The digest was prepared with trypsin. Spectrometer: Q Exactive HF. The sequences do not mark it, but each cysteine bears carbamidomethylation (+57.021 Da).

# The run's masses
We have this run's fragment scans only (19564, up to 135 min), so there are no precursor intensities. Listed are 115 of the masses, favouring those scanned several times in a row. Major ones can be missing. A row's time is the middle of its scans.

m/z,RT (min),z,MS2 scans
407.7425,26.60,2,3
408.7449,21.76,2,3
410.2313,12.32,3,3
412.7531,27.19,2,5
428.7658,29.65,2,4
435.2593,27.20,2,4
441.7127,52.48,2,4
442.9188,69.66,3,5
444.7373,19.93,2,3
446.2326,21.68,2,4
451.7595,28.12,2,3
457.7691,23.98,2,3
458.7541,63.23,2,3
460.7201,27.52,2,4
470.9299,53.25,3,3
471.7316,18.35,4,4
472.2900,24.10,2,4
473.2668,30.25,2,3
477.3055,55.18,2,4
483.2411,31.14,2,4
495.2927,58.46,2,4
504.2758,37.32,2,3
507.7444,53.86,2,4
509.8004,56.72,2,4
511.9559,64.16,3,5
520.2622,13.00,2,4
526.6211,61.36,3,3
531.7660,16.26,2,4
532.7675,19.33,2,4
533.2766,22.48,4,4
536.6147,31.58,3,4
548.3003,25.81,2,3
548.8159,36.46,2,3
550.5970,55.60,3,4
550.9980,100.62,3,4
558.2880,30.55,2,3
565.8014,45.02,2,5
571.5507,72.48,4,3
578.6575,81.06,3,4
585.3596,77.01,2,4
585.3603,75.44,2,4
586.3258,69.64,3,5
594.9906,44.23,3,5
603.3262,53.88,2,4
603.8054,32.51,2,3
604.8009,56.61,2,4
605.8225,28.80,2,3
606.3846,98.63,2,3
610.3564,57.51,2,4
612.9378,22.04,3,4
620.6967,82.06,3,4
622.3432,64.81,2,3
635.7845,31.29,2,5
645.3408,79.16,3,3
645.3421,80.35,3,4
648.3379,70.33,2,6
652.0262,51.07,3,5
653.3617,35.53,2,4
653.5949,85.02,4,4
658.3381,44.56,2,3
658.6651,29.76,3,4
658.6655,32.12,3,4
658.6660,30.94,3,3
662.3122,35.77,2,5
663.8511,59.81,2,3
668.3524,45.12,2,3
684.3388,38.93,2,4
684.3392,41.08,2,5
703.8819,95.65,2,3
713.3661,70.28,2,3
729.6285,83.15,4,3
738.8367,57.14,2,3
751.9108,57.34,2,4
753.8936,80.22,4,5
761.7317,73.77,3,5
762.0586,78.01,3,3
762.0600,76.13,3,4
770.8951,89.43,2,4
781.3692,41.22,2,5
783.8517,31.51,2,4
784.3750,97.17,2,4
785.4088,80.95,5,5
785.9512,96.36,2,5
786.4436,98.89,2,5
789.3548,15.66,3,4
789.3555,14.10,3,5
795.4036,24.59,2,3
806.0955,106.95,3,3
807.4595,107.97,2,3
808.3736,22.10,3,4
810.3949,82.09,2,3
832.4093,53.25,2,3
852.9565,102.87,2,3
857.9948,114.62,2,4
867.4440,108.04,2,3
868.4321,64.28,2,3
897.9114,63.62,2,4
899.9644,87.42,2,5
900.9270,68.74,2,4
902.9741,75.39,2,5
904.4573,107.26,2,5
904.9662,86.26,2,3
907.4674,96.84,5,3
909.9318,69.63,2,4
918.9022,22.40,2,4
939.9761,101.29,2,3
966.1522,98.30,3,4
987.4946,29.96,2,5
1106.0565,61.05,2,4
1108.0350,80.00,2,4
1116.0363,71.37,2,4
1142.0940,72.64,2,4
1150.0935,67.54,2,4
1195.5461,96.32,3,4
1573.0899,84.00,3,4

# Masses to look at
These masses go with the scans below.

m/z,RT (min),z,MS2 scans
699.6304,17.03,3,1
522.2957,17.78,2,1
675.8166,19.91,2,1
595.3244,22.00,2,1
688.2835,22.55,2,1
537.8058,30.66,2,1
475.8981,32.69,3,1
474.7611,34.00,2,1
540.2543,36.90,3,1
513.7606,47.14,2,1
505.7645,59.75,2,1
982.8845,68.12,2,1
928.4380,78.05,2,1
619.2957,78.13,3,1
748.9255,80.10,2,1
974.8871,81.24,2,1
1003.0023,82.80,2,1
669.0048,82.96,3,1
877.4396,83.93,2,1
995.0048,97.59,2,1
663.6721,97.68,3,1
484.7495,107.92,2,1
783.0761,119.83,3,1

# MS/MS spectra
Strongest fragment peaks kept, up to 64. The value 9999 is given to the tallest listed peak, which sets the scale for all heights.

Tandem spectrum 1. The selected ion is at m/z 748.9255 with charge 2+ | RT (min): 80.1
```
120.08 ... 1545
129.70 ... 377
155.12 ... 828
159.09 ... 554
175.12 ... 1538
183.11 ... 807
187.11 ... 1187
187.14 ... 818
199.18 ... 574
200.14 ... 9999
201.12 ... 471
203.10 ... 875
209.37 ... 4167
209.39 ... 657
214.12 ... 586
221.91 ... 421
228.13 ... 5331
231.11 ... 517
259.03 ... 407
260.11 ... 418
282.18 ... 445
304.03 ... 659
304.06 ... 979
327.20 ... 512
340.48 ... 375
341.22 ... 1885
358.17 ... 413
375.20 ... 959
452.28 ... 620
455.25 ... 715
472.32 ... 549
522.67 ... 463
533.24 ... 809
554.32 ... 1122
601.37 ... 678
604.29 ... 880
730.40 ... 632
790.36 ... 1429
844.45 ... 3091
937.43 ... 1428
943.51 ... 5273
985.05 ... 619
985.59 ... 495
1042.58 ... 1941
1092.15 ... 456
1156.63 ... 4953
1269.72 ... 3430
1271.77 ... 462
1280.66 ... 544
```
Identified fragments: 200.14 a2, 228.13 b2, 943.51 y8, 1156.63 y10, 1269.72 y11, 844.45 y7, 1042.58 y9, 341.22 b3, 175.12 y1, 554.32 b5, 455.25 b4, 601.37 y5, 730.40 y6, 214.12 NV internal, 472.32 y4, 327.20 LNV internal
Proposed sequence: NILNVVNEEALLR [99%]

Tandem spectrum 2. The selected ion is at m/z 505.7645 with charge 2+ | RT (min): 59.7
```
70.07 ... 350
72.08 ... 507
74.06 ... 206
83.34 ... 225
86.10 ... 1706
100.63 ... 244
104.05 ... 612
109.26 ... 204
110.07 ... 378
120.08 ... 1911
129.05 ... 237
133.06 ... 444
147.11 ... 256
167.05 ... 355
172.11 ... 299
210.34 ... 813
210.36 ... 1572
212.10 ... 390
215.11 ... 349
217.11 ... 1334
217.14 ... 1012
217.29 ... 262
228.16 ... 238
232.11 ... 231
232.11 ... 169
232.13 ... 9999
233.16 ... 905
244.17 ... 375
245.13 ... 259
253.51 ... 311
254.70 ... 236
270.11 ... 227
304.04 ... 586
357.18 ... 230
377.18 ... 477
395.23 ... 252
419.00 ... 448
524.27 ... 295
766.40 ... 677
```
Identified fragments: 120.08 immonium F, 86.10 immonium L/I, 217.14 a2, 766.40 y6, 104.05 immonium M, 524.27 y4, 245.13 b2, 147.11 y1, 395.23 y3, 74.06 immonium T
Proposed sequence: MLLEEFTK [98%]

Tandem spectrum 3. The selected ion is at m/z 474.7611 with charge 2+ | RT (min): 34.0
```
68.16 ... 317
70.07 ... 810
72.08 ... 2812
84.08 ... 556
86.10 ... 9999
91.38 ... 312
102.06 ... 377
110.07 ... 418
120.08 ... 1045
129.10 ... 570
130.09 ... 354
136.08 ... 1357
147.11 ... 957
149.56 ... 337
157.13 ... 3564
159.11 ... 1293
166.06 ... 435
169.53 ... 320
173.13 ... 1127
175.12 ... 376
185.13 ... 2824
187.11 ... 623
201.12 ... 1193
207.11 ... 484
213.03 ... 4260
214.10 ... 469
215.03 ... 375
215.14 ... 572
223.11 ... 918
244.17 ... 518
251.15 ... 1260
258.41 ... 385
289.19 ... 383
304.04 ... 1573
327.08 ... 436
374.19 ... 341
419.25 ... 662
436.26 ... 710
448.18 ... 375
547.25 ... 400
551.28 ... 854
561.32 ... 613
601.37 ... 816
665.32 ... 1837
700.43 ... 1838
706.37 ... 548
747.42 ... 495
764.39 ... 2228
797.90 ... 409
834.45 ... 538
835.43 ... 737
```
Identified fragments: 86.10 immonium L/I, 157.13 a2, 185.13 b2, 72.08 immonium V, 764.39 y7, 665.32 y6, 201.12 y2-NH3, 120.08 immonium F, 147.11 y1, 551.28 y5, 835.43 y8, 436.26 y4, 129.10 y1-H2O, 84.08 immonium K-NH3, 289.19 y3, 130.09 y1-NH3
Proposed sequence: LAVNDFAAK [99%]

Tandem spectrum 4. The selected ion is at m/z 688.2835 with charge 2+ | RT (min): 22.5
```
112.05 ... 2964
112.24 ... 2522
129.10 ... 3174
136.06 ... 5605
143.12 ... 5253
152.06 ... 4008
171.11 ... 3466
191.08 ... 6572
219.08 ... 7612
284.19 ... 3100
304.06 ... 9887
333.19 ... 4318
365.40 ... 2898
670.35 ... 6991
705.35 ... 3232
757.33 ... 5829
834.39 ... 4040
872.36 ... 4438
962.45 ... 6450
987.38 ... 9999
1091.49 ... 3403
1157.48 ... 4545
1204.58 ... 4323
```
Identified fragments: 219.08 b2, 191.08 a2, 1157.48 y9
Proposed sequence: MSSNECFKCGR [35%]
Probably co-isolated: AVLEQEETAAASR [z=2] - 171.11 b2, 333.19 y3, 705.35 y7, 834.39 y8, 962.45 y9, 1204.58 y11

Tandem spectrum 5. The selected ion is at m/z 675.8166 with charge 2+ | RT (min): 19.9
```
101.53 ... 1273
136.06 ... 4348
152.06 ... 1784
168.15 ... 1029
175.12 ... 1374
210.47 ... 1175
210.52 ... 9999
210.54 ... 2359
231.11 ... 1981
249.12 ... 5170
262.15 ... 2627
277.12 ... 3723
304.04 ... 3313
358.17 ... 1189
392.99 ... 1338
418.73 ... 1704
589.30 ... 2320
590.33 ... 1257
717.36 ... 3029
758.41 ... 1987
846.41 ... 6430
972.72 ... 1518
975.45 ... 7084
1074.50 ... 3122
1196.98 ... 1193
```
Identified fragments: 975.45 y8, 846.41 y7, 249.12 a2, 277.12 b2, 1074.50 y9, 717.36 y6, 262.15 y2, 589.30 y5, 175.12 y1, 358.17 b3-H2O
Proposed sequence: EFVEEQNNVSR [99%]

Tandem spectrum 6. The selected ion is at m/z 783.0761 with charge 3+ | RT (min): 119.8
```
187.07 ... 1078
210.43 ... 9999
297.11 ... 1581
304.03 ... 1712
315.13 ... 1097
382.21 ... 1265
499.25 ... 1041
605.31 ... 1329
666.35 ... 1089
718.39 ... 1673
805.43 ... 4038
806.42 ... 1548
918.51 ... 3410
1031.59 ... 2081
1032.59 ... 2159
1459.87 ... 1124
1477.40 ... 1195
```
Identified fragments: 805.43 y7, 918.51 y8, 1032.59 y9 13C, 1031.59 y9, 718.39 y6, 605.31 y5, 315.13 b3, 499.25 b5
Proposed sequence: ENALAAATEATCILLSIDETIK [90%]

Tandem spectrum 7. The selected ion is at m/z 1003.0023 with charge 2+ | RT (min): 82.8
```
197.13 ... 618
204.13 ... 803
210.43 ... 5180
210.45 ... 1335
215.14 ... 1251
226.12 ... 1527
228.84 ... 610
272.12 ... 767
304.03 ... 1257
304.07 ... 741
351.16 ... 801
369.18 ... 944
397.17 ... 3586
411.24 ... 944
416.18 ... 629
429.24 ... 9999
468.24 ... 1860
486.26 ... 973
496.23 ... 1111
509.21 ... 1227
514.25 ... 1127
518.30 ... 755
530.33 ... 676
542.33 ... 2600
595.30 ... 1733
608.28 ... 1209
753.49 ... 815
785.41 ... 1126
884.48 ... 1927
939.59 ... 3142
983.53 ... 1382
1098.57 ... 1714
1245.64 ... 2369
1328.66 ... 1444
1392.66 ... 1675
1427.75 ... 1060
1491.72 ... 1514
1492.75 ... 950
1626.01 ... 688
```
Identified fragments: 429.24 y4, 397.17 b4-H2O, 542.33 y5, 1245.64 y11, 884.48 y8, 595.30 b6-H2O, 1098.57 y10, 1392.66 y12, 226.12 PQ internal, 215.14 a2, 514.25 b5, 785.41 y7, 496.23 b5-H2O, 1427.75 y13-CH4SO, 411.24 y4-H2O, 204.13 y2, 272.12 GDV internal
Proposed sequence: ELGDVVM(+15.99)FDVVQDLPQGK [99%]

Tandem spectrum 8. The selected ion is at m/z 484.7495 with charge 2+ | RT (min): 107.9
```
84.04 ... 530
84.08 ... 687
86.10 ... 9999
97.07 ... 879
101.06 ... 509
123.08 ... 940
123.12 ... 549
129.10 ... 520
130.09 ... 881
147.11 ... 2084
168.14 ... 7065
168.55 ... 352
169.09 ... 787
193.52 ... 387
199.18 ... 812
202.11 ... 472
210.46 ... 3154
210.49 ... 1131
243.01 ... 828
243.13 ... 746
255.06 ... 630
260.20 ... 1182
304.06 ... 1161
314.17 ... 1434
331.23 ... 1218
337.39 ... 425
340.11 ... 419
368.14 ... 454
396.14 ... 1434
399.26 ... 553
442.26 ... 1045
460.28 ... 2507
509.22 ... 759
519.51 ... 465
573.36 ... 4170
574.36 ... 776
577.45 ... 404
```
Identified fragments: 86.10 immonium L/I, 460.28 y4, 147.11 y1, 314.17 EAL internal, 331.23 y3, 260.20 y2, 442.26 y4-H2O, 130.09 y1-NH3, 509.22 b4, 84.08 immonium K-NH3, 84.04 a1, 129.10 y1-H2O
Proposed sequence: (-17.03)-QLM(+15.99)HEALK [95%]

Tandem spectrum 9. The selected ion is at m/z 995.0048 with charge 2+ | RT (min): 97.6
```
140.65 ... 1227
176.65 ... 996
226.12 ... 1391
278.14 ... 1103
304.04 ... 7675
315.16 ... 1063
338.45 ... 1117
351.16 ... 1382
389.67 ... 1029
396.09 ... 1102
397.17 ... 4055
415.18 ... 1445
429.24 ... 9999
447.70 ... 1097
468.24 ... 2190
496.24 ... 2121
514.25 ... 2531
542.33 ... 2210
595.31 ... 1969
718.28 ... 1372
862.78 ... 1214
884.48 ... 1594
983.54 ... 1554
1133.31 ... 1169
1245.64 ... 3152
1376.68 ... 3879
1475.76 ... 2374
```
Against scan 7, the neutral mass is about 15.99 Da lighter. The peaks in common include that scan's b5, y4, y5, y8 and y11. Moved by the same mass: that scan's y12 to 1376.68.
Identified fragments: 429.24 y4, 397.17 b4-H2O, 1376.68 y12, 1245.64 y11, 514.25 b5, 1475.76 y13, 542.33 y5, 496.24 b5-H2O, 595.31 b6-H2O, 884.48 y8, 983.54 y9, 415.18 b4, 226.12 PQ internal, 315.16 y3-NH3
Proposed sequence: ELGDVVMFDVVQDLPQGK [90%]

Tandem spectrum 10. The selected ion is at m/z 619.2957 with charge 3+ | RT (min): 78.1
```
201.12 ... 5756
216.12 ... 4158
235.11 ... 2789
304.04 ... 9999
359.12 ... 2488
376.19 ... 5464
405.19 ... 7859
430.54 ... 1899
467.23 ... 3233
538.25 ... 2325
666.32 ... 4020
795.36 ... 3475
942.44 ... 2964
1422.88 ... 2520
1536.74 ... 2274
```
Identified fragments: 201.12 a2, 666.32 y5, 795.36 y6, 467.23 y3, 942.44 y7, 359.12 NED internal, 538.25 y4
Proposed sequence: DILNEDLTFEQAYER [90%]

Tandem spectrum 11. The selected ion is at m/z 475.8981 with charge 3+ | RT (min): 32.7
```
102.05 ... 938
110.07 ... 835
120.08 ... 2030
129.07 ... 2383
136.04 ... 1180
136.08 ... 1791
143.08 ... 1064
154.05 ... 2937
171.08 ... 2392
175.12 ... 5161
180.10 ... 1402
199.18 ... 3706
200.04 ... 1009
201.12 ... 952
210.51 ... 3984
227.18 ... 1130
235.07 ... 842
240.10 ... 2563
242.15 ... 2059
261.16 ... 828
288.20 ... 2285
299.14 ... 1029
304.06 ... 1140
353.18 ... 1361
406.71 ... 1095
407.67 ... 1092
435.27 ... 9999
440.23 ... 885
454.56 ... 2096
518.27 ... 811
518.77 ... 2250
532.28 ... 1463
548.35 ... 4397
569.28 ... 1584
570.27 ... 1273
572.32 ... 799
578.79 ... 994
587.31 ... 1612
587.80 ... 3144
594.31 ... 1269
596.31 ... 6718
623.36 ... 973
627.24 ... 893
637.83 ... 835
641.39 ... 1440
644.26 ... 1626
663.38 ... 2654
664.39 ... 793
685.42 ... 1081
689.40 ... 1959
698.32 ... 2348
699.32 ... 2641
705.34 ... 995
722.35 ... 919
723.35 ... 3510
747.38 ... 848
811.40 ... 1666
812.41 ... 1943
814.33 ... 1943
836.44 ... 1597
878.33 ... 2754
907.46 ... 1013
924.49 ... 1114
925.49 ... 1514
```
Identified fragments: 435.27 y3, 596.31 y9 2+, 175.12 y1, 548.35 y4, 587.80 y9-NH3 2+, 878.33 b7, 663.38 y5, 171.08 b2-CH4SO, 288.20 y2, 454.56 prec-CH4SO 3+, 120.08 immonium F, 814.33 b7-CH4SO, 587.31 y9-H2O 2+, 532.28 y8 2+, 102.05 immonium E, 235.07 b2
Proposed sequence: SM(+15.99)QRDEDIFLR [99%]
Probably co-isolated: EQLQLLEEQHR [z=3] - 440.23 y3, 569.28 y4, 698.32 y5, 811.40 y6, 924.49 y7

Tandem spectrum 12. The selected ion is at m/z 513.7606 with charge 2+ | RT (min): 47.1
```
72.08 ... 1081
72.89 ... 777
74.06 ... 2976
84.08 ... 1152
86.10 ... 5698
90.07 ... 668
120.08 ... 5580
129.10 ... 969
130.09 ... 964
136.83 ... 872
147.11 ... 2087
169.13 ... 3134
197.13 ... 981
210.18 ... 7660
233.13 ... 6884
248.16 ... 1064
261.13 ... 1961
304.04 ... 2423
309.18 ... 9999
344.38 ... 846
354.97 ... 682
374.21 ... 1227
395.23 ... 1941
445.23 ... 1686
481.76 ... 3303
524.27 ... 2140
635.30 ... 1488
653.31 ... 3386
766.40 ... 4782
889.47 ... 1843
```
Against scan 2, the neutral mass is about 15.99 Da heavier. Shared peaks include that scan's y1, y3, y4 and y6. Shifted by that mass: that scan's b2 to 261.13.
Identified fragments: 233.13 a2, 86.10 immonium L/I, 120.08 immonium F, 766.40 y6, 653.31 y5, 481.76 prec-CH4SO 2+, 74.06 immonium T, 524.27 y4, 147.11 y1, 261.13 b2, 395.23 y3, 635.30 y5-H2O, 374.21 b3, 84.08 immonium K-NH3, 248.16 y2, 129.10 y1-H2O, 130.09 y1-NH3
Proposed sequence: M(+15.99)LLEEFTK [99%]

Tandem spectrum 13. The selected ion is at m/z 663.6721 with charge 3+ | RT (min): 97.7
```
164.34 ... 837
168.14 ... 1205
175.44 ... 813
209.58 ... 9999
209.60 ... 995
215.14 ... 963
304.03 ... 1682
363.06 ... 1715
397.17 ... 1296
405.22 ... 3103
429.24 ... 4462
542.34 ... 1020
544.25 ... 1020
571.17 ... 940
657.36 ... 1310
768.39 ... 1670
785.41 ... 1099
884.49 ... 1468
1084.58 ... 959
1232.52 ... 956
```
Same neutral mass as scan 9, at another charge and at about the same time. Recurring here: that scan's y4, y5 and y8.
Identified fragments: 429.24 y4, 768.39 y7-NH3, 884.49 y8, 657.36 y6, 397.17 b4-H2O, 785.41 y7, 542.34 y5, 215.14 a2
Proposed sequence: ELGDVVMFDVVQDLPQGK [90%]

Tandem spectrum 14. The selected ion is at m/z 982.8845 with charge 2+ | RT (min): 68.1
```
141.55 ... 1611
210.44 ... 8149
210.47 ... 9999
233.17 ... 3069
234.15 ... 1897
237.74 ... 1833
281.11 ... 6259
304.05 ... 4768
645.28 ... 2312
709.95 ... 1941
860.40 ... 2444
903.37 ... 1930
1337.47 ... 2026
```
Identified fragments: 281.11 y2, 645.28 b5, 1337.47 b11, 903.37 b7
Proposed sequence: KEEEEEEDDM(+15.99)GFSLFD [90%]

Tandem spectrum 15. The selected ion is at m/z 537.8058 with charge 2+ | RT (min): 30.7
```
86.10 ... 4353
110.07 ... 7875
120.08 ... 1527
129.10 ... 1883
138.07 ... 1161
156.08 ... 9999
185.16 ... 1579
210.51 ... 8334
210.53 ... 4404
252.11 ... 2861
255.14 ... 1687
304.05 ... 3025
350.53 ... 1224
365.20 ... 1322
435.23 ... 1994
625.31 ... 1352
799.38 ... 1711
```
Identified fragments: 156.08 y1, 110.07 immonium H, 86.10 immonium L/I, 252.11 b2, 255.14 y2, 365.20 b3, 138.07 y1-H2O
Proposed sequence: HNLLLTGAVH [90%]

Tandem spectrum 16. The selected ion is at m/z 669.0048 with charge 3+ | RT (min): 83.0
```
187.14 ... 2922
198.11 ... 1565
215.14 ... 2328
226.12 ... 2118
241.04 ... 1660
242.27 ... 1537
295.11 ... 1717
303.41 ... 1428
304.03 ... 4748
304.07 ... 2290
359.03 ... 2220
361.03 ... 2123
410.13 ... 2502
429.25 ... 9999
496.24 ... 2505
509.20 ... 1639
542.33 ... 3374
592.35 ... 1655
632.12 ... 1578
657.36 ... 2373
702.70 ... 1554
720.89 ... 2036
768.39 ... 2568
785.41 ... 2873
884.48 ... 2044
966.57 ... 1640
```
The same neutral mass as scan 7, at another charge and at about the same time. Shared peaks include scan 7's y4, y5, y7 and y8.
Identified fragments: 429.25 y4, 542.33 y5, 785.41 y7, 768.39 y7-NH3, 496.24 b5-H2O, 657.36 y6, 215.14 a2, 226.12 PQ internal, 884.48 y8, 509.20 VM(+15.99)FD internal
Proposed sequence: ELGDVVM(+15.99)FDVVQDLPQGK [90%]

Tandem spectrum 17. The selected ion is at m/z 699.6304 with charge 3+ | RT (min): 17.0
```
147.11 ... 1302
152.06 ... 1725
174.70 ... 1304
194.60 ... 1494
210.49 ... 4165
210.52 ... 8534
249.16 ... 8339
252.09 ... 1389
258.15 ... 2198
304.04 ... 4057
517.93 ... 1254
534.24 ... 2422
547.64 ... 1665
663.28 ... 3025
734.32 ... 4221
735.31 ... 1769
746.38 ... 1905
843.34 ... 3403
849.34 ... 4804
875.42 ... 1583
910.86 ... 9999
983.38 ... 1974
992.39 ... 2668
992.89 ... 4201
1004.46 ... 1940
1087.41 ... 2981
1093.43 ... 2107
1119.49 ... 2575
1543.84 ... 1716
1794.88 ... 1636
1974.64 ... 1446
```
Identified fragments: 910.86 y15 2+, 249.16 a2, 849.34 y7, 734.32 y6, 992.89 y16 2+ 13C, 663.28 y5, 992.39 y16 2+, 1119.49 b9, 534.24 y4, 258.15 y2-H2O, 1093.43 y9, 983.38 y16-H2O 2+, 1004.46 b8, 746.38 b6, 875.42 b7, 147.11 y1
Proposed sequence: LYSRPEEEDEDAEEEEK [99%]

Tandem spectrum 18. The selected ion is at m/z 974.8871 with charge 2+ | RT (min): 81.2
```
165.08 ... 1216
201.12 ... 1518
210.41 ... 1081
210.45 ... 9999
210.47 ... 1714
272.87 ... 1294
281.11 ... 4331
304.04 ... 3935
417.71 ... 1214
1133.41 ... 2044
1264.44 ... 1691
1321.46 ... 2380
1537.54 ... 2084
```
Identified fragments: 281.11 y2, 1321.46 b11, 1537.54 b13-H2O, 1133.41 b9, 1264.44 b10
Proposed sequence: KEEEEEEDDMGFSLFD [90%]

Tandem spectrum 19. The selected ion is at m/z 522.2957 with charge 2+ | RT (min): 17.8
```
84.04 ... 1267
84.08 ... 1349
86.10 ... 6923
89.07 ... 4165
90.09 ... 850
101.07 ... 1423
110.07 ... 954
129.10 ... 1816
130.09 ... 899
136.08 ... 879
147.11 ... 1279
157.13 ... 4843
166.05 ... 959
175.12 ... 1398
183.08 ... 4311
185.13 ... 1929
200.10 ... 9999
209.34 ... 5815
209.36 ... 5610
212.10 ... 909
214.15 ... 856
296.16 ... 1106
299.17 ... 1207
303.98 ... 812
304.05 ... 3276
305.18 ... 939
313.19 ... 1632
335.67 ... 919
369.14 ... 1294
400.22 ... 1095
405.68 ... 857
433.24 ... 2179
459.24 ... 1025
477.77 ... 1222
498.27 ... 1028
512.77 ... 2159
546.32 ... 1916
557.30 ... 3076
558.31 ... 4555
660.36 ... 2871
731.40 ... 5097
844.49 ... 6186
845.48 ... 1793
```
Identified fragments: 200.10 b2, 86.10 immonium L/I, 844.49 y8, 731.40 y7, 157.13 LA-CO internal, 183.08 b2-NH3, 660.36 y6, 433.24 y4, 185.13 LA internal, 546.32 y5, 129.10 y1-H2O, 313.19 b3, 101.07 immonium Q, 84.08 immonium K-NH3, 147.11 y1, 84.04 immonium Q-NH3, 477.77 y9-H2O 2+, 299.17 LAN internal, 296.16 b3-NH3, 400.22 IQAS internal, 498.27 b5, 305.18 y3, 130.09 y1-NH3
Proposed sequence: AQLANIQASK [99%]

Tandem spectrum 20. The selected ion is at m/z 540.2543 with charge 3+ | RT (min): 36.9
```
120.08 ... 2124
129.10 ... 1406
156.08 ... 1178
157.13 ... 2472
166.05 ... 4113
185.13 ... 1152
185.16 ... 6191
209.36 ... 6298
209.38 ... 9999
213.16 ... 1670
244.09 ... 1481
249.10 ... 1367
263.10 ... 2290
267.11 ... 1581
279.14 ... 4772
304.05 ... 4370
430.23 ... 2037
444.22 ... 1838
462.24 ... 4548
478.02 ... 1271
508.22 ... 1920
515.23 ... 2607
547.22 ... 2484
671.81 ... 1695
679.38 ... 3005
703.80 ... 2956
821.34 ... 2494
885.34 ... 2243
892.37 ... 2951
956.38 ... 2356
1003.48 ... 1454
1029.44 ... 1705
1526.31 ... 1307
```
Identified fragments: 185.16 a2, 703.80 y12 2+, 515.23 y9-CH4SO 2+, 821.34 y7-CH4SO, 547.22 y9 2+, 956.38 y8, 885.34 y7, 120.08 immonium F, 508.22 y4, 444.22 y4-CH4SO, 1029.44 y9-CH4SO, 213.16 b2
Proposed sequence: VIAIEHADFDGM(+15.99)ER [90%]

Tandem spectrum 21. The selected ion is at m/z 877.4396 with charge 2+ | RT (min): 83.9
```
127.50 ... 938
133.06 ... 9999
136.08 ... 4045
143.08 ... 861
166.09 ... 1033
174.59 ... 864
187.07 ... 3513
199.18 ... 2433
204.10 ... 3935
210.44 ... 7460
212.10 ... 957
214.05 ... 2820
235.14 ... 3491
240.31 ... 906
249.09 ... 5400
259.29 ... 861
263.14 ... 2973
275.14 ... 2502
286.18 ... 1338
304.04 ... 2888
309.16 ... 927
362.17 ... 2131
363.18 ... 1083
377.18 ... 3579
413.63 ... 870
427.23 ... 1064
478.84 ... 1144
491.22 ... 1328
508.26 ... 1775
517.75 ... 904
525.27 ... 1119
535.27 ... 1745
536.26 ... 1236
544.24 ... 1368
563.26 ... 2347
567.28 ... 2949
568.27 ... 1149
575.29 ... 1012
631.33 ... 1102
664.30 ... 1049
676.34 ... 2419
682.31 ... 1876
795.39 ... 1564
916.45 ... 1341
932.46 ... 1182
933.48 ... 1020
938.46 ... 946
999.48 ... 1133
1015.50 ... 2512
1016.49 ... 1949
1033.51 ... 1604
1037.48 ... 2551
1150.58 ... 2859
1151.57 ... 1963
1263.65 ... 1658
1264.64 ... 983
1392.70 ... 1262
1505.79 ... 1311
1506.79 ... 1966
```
Identified fragments: 249.09 b2, 567.28 y5, 1150.58 y10, 1037.48 y9, 362.17 b3, 1506.79 y13 13C, 682.31 y6, 1263.65 y11, 795.39 y7, 491.22 b4, 1505.79 y13, 1392.70 y12, 363.18 y3, 664.30 y6-H2O
Proposed sequence: TM(+15.99)LELLNQLDGFESK [99%]

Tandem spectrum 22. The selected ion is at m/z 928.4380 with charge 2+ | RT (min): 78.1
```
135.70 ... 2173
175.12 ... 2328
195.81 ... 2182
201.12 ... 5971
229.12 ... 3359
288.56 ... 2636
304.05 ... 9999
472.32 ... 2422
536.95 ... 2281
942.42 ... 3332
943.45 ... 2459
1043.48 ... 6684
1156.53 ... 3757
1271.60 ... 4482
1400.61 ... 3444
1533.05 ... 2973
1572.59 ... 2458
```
Identified fragments: 1043.48 y8, 201.12 a2, 1271.60 y10, 1400.61 y11, 229.12 b2, 942.42 y7, 175.12 y1
Proposed sequence: DILNEDLTFEQAYER [90%]

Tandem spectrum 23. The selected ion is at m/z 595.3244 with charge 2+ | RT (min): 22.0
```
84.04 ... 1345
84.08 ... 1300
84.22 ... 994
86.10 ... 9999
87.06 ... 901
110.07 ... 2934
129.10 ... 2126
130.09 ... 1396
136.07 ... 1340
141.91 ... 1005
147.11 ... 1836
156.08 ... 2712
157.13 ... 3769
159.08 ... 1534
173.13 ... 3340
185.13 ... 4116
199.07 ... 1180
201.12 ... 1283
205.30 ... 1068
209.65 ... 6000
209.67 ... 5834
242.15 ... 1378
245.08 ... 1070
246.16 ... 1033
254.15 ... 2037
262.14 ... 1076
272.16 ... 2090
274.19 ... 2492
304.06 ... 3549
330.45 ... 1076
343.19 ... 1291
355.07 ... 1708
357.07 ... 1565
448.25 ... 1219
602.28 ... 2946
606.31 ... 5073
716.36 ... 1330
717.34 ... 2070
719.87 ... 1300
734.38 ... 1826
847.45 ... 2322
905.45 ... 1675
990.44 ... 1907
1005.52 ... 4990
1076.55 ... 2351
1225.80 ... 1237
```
Identified fragments: 86.10 immonium L/I, 606.31 y6, 1005.52 y10, 185.13 b2, 157.13 a2, 1076.55 y11, 847.45 y8, 129.10 y1-H2O, 272.16 b3, 717.34 y7-NH3, 254.15 b3-H2O, 147.11 y1, 734.38 y7, 159.08 AS internal, 130.09 y1-NH3, 242.15 LQ internal, 84.04 immonium Q-NH3, 716.36 y7-H2O, 84.08 immonium K-NH3, 343.19 b4, 262.14 y2
Proposed sequence: IASALQGTSVDK [99%]

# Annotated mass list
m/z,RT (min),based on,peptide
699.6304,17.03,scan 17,LYSRPEEEDEDAEEEEK
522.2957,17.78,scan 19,AQLANIQASK
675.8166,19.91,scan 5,EFVEEQNNVSR
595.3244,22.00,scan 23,IASALQGTSVDK
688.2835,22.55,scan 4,MSSNECFKCGR (only a guess)
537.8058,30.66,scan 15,HNLLLTGAVH
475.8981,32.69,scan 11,SM(+15.99)QRDEDIFLR
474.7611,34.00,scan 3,LAVNDFAAK
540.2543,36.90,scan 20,VIAIEHADFDGM(+15.99)ER
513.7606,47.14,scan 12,M(+15.99)LLEEFTK
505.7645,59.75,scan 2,MLLEEFTK
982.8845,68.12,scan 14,KEEEEEEDDM(+15.99)GFSLFD
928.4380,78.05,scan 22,DILNEDLTFEQAYER
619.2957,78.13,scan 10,DILNEDLTFEQAYER
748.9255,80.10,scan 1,NILNVVNEEALLR
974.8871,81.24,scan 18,KEEEEEEDDMGFSLFD
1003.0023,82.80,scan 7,ELGDVVM(+15.99)FDVVQDLPQGK
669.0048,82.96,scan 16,ELGDVVM(+15.99)FDVVQDLPQGK
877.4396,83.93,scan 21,TM(+15.99)LELLNQLDGFESK
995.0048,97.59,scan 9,ELGDVVMFDVVQDLPQGK
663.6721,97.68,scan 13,ELGDVVMFDVVQDLPQGK
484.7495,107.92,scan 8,(-17.03)-QLM(+15.99)HEALK
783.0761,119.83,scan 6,ENALAAATEATCILLSIDETIK